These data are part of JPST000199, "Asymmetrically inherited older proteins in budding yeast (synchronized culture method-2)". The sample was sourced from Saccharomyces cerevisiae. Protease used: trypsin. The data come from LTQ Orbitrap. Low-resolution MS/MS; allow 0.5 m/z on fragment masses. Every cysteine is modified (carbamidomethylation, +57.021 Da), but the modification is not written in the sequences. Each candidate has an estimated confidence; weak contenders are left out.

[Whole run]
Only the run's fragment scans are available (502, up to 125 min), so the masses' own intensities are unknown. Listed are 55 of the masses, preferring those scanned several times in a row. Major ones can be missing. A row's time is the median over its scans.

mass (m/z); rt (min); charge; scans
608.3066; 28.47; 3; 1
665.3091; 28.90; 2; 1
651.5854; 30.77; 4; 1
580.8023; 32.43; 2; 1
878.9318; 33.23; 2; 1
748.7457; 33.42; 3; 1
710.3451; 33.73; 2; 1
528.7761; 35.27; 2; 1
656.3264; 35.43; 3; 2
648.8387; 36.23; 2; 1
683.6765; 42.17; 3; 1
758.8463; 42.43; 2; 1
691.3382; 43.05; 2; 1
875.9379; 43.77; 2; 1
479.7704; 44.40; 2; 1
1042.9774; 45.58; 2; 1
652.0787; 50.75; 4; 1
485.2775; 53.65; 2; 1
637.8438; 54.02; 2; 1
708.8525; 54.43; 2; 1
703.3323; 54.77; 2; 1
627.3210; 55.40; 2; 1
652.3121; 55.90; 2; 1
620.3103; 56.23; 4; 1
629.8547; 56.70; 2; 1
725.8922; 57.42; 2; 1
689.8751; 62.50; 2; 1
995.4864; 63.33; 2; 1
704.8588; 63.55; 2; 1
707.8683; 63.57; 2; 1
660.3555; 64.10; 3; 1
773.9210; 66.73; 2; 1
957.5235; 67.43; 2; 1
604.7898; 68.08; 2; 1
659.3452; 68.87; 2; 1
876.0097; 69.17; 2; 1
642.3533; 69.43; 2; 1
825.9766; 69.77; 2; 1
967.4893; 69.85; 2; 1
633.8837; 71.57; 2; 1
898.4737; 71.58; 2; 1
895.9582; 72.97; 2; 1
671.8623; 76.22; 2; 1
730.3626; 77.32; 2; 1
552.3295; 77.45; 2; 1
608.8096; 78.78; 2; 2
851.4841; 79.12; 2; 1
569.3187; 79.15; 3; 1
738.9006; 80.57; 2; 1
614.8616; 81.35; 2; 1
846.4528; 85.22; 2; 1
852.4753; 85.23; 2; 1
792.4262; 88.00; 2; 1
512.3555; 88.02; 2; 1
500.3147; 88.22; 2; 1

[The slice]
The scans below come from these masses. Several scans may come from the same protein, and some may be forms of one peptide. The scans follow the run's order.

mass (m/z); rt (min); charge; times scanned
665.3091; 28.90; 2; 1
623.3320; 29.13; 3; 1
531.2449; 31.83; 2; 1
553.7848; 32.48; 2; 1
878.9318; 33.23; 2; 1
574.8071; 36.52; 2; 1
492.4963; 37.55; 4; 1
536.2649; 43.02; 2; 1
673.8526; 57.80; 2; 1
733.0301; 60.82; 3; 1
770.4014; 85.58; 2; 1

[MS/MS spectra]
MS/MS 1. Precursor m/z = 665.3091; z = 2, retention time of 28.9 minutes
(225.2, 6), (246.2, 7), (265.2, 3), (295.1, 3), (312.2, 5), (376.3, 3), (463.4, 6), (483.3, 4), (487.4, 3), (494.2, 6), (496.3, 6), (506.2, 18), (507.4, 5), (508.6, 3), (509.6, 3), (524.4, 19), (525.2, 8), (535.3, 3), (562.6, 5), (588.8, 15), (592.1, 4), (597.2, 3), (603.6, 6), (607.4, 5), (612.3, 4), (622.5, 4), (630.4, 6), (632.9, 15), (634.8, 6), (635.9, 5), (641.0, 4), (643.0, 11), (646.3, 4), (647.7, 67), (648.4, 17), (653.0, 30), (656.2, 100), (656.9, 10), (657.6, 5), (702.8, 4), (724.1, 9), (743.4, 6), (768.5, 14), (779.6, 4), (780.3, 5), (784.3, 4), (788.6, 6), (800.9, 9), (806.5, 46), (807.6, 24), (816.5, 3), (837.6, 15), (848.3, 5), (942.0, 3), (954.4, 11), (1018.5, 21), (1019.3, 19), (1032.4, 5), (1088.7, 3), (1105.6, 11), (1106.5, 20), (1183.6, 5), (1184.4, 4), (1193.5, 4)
Interpretation: HSSPDPYGINDK
Probability correct: 99%
From: U3 small nucleolar RNA-associated protein MPP10 (MPP10, P47083)
Fragment annotation: {"b2": 225.2, "b3": 312.2, "y3": 376.3, "a5": 496.3, "b5-H2O": 506.2, "b5-H2O M+1": 507.4, "b5": 524.4, "precursor-H2O²⁺": 656.2, "b7": 784.3, "y7-H2O": 788.6, "y7": 806.5, "y7 M+1": 807.6, "b9": 954.4, "y9": 1018.5, "y10": 1105.6, "b11": 1183.6}

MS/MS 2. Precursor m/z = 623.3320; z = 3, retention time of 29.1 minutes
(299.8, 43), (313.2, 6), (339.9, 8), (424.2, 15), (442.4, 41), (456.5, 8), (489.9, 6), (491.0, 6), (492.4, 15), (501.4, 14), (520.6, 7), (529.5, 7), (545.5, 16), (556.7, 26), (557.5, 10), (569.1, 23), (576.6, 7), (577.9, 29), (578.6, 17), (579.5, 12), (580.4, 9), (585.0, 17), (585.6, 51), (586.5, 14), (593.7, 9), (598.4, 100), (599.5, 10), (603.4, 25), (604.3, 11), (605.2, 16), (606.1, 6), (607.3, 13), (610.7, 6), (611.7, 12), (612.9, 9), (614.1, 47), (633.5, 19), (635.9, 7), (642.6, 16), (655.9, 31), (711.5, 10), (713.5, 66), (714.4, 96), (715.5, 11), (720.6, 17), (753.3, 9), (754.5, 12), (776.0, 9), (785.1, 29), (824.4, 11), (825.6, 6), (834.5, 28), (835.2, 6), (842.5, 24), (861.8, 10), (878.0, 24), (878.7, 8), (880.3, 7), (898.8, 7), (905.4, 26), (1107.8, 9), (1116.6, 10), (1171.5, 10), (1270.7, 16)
Interpretation: RISVEEPSKEDGVPPTK
Probability correct: 99%
From: rRNA 2'-O-methyltransferase fibrillarin (NOP1, P15646)
Fragment annotation: {"y6²⁺": 299.8, "y4": 442.4, "b4": 456.5, "y10²⁺": 529.5, "y11²⁺": 577.9, "b10²⁺": 578.6, "y6": 598.4, "y6 M+1": 599.5, "y12-H2O²⁺": 633.5, "b11²⁺": 635.9, "y12²⁺": 642.6, "y7": 713.5, "b6": 714.4, "b6 M+1": 715.5, "y8": 842.5, "b16²⁺": 861.8, "b11": 1270.7}

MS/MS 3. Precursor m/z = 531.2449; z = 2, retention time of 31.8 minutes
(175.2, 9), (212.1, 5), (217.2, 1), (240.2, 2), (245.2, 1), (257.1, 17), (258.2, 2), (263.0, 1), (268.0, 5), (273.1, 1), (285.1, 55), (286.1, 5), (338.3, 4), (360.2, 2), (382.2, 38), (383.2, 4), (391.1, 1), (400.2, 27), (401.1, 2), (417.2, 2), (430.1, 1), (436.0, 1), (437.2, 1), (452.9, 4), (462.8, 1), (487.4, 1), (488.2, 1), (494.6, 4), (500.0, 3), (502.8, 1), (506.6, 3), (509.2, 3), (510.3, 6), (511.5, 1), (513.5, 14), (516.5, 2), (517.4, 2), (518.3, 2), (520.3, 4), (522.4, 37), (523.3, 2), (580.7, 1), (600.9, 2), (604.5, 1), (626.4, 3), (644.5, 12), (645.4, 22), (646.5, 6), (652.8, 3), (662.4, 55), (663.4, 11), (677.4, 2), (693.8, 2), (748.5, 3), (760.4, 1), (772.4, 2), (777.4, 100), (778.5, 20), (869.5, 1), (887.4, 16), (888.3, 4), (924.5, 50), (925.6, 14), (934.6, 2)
Interpretation: HFDQPFDR
Probability correct: 99%
From: mRNA-capping enzyme subunit alpha (CEG1, Q01159)
Fragment annotation: {"y1": 175.2, "a2": 257.1, "b2": 285.1, "b3-H2O": 382.2, "b3": 400.2, "b3 M+1": 401.1, "b4-H2O": 510.3, "b4-H2O M+1": 511.5, "precursor-H2O²⁺": 522.4, "y5-NH3": 645.4, "y5-NH3 M+1": 646.5, "y5": 662.4, "y5 M+1": 663.4, "y6": 777.4, "y6 M+1": 778.5, "b7": 887.4, "b7 M+1": 888.3, "y7": 924.5, "y7 M+1": 925.6}

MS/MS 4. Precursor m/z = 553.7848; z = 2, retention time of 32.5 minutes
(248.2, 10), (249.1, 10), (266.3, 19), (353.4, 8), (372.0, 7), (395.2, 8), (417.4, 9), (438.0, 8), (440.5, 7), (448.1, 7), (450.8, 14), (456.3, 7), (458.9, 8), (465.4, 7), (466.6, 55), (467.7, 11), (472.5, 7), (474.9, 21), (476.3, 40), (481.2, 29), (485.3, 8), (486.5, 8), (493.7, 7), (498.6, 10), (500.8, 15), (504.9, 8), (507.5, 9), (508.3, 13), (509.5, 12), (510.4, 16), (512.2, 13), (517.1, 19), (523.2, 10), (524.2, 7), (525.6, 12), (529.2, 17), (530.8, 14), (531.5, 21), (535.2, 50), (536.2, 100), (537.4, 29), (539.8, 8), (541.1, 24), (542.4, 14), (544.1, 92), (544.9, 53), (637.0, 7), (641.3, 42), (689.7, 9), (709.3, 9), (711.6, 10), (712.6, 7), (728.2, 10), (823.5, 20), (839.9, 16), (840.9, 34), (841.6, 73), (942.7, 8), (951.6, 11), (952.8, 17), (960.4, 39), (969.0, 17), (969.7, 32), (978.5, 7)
Interpretation: HQEMDSILK[Label:13C(6)]
Probability correct: 98%
From: GPI ethanolamine phosphate transferase 2 (LAS21, P40367)
Fragment annotation: {"b2-H2O": 248.2, "b2-NH3": 249.1, "y2 or b2": 266.3, "b3": 395.2, "y4": 466.6, "y4 M+1": 467.7, "y8²⁺": 485.3, "b4-H2O": 508.3, "b5": 641.3, "b7-H2O or y7-H2O": 823.5, "y7": 841.6, "y8-H2O": 951.6, "y8": 969.7}

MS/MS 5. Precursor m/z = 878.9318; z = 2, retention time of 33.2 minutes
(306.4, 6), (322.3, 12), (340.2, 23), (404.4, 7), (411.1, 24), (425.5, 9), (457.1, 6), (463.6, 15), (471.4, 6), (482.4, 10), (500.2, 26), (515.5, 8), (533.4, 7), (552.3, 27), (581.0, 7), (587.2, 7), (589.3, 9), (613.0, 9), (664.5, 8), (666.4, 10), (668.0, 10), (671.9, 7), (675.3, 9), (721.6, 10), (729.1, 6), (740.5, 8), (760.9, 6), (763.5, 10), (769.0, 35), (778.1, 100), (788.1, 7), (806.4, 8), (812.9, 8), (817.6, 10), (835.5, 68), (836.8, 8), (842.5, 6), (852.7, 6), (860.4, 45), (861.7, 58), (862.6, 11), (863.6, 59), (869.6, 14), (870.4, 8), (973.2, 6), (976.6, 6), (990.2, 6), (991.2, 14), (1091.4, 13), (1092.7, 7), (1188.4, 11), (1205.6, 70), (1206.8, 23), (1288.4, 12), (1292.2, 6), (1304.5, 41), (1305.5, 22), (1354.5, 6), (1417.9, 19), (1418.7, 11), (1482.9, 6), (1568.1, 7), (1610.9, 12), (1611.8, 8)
Interpretation: MAHIVNTINTEEGAEK
Probability correct: 99%
From: Nucleolar complex protein 14 (NOP14, Q99207)
Fragment annotation: {"b3-H2O": 322.3, "b3": 340.2, "y4": 404.4, "y5": 533.4, "b5": 552.3, "b11²⁺": 613.0, "b6": 666.4, "y7": 763.5, "y14-H2O²⁺": 769.0, "y14²⁺": 778.1, "y8-NH3": 860.4, "b8-NH3": 863.6, "b9-H2O": 976.6, "y10": 1091.4, "y11": 1205.6, "y11 M+1": 1206.8, "y12": 1304.5, "y12 M+1": 1305.5, "y13": 1417.9, "b15": 1610.9, "b15 M+1": 1611.8}

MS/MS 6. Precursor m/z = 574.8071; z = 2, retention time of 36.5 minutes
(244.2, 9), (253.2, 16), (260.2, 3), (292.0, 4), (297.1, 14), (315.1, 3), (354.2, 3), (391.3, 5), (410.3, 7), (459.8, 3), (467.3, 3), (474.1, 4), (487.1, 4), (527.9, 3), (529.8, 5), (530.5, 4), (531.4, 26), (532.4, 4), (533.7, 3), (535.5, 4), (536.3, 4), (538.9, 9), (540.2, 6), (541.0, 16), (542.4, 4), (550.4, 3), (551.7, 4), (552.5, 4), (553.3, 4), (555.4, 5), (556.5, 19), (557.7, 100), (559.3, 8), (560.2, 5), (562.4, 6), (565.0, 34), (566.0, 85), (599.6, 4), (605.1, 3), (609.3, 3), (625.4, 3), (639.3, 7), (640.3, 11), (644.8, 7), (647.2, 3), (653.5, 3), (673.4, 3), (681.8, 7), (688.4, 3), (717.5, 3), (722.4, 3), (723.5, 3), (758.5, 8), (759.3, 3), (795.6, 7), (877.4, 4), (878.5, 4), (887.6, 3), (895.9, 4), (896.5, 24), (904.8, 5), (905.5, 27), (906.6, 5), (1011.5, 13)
Interpretation: HDTGEVLFPK[Label:13C(6)]
Probability correct: 98%
From: Protein BNI4 (BNI4, P53858)
Fragment annotation: {"b2": 253.2, "b3": 354.2, "b5": 540.2, "precursor-H2O²⁺": 566.0, "y5": 609.3, "b6": 639.3, "y7": 795.6, "y8": 896.5, "y9": 1011.5}

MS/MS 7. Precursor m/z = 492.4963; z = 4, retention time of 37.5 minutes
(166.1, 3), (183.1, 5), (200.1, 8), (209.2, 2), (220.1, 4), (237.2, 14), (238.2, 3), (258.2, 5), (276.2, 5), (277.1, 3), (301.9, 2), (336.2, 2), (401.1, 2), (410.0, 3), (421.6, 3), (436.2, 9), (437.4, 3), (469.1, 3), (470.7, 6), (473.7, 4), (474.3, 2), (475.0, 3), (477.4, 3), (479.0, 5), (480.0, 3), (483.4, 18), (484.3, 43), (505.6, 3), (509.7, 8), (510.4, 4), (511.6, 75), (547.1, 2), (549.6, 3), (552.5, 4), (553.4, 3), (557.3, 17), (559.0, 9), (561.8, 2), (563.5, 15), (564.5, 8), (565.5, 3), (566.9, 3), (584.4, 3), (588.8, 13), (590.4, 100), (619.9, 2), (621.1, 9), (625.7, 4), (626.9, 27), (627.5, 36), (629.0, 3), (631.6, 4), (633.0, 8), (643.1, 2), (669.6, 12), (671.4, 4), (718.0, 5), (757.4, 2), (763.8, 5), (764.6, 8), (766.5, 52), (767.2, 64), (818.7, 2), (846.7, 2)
Interpretation: AQVHPPPDSTLFHEEEK[Label:13C(6)]
Probability correct: 99%
From: Tricalbin-3 (TCB3, Q03640)
Fragment annotation: {"b2": 200.1, "b4": 436.2, "b4 M+1": 437.4, "y13³⁺": 511.6, "y9²⁺ or b11-H2O²⁺": 563.5, "y15³⁺": 590.4, "y10²⁺": 621.1, "y16-H2O³⁺": 626.9, "y11²⁺": 669.6, "y12²⁺": 718.0, "y13²⁺": 766.5}

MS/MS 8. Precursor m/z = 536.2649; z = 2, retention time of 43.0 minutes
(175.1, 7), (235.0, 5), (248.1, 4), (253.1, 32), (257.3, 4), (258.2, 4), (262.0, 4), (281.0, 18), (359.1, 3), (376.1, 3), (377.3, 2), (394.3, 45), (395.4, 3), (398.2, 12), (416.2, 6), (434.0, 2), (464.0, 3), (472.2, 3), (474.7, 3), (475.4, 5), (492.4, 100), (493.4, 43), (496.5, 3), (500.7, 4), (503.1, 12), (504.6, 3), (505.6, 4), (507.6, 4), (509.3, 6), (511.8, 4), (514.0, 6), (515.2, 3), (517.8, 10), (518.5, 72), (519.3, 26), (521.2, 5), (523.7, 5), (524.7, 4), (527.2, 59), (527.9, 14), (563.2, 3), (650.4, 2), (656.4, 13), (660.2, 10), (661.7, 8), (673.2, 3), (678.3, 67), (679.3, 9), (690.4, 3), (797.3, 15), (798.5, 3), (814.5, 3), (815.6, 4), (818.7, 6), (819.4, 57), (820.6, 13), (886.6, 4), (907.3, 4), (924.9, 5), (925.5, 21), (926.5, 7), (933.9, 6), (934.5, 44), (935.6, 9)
Interpretation: HDYFDLQK[Label:13C(6)]
Probability correct: 99%
From: Probable DNA-binding protein SNT1 (SNT1, P25357)
Fragment annotation: {"b2-H2O": 235.0, "b2": 253.1, "y3": 394.3, "y3 M+1": 395.4, "b3-H2O": 398.2, "b3": 416.2, "y4": 509.3, "precursor-H2O²⁺": 527.2, "b4": 563.2, "y5": 656.4, "b5-H2O": 660.2, "b5": 678.3, "b5 M+1": 679.3, "y6": 819.4, "y6 M+1": 820.6, "y7": 934.5, "y7 M+1": 935.6}

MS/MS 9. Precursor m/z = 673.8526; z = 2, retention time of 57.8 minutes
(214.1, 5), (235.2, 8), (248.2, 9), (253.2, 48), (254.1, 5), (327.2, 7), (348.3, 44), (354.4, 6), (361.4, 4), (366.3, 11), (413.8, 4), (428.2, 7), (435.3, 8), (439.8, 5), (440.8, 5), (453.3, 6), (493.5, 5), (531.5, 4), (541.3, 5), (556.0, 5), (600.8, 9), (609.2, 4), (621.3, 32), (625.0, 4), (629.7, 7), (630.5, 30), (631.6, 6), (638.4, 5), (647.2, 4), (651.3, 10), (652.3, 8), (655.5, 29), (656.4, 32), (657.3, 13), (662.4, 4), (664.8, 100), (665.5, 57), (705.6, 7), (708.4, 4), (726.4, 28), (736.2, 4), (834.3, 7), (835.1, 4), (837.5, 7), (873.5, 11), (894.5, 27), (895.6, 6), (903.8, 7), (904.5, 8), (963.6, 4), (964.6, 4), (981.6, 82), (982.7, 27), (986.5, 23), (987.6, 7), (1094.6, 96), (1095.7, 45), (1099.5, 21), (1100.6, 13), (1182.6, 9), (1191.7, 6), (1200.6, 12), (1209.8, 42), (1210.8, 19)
Interpretation: HDISGTDFLLTK
Probability correct: 99%
From: Transcription initiation factor TFIID subunit 1 (TAF1, P46677)
Fragment annotation: {"b2-H2O": 235.2, "y2": 248.2, "b2": 253.2, "b3-H2O": 348.3, "y3": 361.4, "b3": 366.3, "b4-H2O": 435.3, "b4": 453.3, "b11²⁺": 600.8, "y5": 621.3, "precursor-H2O²⁺": 664.8, "b7-H2O": 708.4, "b7": 726.4, "y7": 837.5, "b8": 873.5, "y8": 894.5, "y8 M+1": 895.6, "y9-H2O": 963.6, "y9": 981.6, "y9 M+1": 982.7, "b9": 986.5, "b9 M+1": 987.6, "y10": 1094.6, "y10 M+1": 1095.7, "b10": 1099.5, "b10 M+1": 1100.6, "b11-H2O": 1182.6, "y11-H2O": 1191.7, "b11": 1200.6, "y11": 1209.8, "y11 M+1": 1210.8}

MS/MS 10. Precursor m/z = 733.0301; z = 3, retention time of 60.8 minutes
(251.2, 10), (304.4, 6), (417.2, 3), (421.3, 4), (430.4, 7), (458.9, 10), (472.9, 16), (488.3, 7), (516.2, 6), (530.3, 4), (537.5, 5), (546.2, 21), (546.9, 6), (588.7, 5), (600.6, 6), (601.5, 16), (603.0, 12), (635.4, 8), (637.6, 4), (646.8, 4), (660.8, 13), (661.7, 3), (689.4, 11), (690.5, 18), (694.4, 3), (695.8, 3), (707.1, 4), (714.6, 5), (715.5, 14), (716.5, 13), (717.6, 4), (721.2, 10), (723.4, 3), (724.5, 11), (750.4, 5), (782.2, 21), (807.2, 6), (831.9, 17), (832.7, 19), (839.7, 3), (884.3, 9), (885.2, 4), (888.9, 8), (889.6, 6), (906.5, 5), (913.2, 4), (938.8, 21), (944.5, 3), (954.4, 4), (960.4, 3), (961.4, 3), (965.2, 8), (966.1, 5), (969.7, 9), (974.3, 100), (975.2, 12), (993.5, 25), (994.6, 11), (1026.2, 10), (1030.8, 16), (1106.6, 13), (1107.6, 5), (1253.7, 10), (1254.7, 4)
Interpretation: HLAVVDDGHFISCSNDGLIK
Probability correct: 99%
From: Protein DOA1 (DOA1, P36037)
Fragment annotation: {"b2": 251.2, "b4": 421.3, "y4": 430.4, "b9²⁺": 472.9, "b11²⁺": 603.0, "b6": 635.4, "y13-H2O²⁺": 715.5, "y13²⁺": 724.5, "b7": 750.4, "y14²⁺": 782.2, "y15²⁺": 839.7, "b16²⁺": 884.3, "y16²⁺": 888.9, "y8": 906.5, "b17²⁺": 913.2, "y17²⁺": 938.8, "b9": 944.5, "b18²⁺": 969.7, "y18²⁺": 974.3, "y9": 993.5, "y9 M+1": 994.6, "b19²⁺": 1026.2, "y19²⁺": 1030.8, "y10": 1106.6, "y10 M+1": 1107.6, "y11": 1253.7, "y11 M+1": 1254.7}

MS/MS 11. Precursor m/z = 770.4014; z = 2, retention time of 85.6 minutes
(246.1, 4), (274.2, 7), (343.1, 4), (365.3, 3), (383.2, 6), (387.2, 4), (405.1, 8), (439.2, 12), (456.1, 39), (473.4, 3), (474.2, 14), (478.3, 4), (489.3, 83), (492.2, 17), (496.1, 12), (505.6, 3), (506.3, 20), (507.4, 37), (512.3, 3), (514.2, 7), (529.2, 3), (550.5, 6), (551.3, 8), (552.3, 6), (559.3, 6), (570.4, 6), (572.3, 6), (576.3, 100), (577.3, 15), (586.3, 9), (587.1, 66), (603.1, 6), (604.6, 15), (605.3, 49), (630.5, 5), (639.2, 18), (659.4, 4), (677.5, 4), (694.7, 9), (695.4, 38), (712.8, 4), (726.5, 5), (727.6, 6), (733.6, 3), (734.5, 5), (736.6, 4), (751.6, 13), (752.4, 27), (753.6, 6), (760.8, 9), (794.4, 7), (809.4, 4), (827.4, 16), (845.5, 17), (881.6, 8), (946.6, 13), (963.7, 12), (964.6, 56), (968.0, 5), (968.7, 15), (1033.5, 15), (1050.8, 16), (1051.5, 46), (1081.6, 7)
Interpretation: DFPVISSVLSPCGR[Label:13C(6)]
Probability correct: 70%
From: Eukaryotic translation initiation factor 2A (YGR054W, P53235), if the peptide is right
Fragment annotation: {"y4-NH3": 478.3, "b5": 572.3, "b6": 659.4, "y6-H2O": 677.5, "y6": 695.4, "y7": 794.4, "b8-H2O": 827.4, "b8": 845.5, "y8": 881.6, "y9": 968.7, "y10": 1081.6}

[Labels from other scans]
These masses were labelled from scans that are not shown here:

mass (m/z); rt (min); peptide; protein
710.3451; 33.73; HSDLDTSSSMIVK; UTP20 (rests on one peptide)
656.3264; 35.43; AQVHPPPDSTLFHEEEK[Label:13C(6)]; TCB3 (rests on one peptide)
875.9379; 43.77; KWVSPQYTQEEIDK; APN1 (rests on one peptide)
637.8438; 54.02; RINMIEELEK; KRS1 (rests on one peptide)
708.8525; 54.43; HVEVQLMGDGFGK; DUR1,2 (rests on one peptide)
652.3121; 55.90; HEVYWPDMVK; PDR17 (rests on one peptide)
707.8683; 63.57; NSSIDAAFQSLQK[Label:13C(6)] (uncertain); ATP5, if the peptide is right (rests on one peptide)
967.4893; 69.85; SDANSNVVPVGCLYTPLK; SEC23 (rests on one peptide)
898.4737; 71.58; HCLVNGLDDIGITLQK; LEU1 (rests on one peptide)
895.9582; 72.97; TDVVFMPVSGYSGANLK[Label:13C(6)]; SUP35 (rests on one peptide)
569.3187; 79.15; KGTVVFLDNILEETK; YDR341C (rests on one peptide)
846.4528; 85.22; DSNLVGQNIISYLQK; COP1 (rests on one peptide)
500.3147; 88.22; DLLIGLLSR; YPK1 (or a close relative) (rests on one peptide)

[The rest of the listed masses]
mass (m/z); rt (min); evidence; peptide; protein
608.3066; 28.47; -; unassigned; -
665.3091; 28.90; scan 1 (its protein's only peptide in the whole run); HSSPDPYGINDK; MPP10 (rests on one peptide)
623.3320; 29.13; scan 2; RISVEEPSKEDGVPPTK; NOP1
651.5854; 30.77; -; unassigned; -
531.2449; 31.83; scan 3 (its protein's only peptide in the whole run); HFDQPFDR; CEG1 (rests on one peptide)
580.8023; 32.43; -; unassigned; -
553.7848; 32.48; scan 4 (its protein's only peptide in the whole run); HQEMDSILK[Label:13C(6)]; LAS21 (rests on one peptide)
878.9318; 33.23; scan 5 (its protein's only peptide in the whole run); MAHIVNTINTEEGAEK; NOP14 (rests on one peptide)
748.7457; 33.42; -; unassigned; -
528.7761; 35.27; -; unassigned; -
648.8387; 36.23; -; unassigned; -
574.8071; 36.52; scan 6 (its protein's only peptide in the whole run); HDTGEVLFPK[Label:13C(6)]; BNI4 (rests on one peptide)
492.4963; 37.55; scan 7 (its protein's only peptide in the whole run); AQVHPPPDSTLFHEEEK[Label:13C(6)]; TCB3 (rests on one peptide)
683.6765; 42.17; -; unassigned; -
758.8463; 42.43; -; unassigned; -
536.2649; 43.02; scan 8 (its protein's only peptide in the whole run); HDYFDLQK[Label:13C(6)]; SNT1 (rests on one peptide)
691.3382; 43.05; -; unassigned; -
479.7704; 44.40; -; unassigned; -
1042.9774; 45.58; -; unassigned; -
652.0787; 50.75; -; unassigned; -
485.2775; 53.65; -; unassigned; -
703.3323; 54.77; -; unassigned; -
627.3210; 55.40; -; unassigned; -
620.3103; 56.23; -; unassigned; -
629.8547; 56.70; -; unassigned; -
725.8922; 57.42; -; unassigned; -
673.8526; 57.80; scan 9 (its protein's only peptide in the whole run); HDISGTDFLLTK; TAF1 (rests on one peptide)
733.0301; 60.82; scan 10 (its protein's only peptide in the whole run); HLAVVDDGHFISCSNDGLIK; DOA1 (rests on one peptide)
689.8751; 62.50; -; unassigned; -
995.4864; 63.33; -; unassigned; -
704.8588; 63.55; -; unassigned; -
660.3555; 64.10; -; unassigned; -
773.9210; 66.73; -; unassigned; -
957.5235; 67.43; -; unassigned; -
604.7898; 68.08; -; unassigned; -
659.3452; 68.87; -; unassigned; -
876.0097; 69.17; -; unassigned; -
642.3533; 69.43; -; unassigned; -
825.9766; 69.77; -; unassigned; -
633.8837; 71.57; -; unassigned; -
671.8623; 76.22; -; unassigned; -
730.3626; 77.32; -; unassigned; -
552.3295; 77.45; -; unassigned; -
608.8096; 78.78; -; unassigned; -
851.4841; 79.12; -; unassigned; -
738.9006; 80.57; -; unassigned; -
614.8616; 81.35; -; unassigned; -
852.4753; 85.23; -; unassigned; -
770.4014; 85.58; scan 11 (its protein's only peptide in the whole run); DFPVISSVLSPCGR[Label:13C(6)] (uncertain); YGR054W, if the peptide is right (rests on one peptide)
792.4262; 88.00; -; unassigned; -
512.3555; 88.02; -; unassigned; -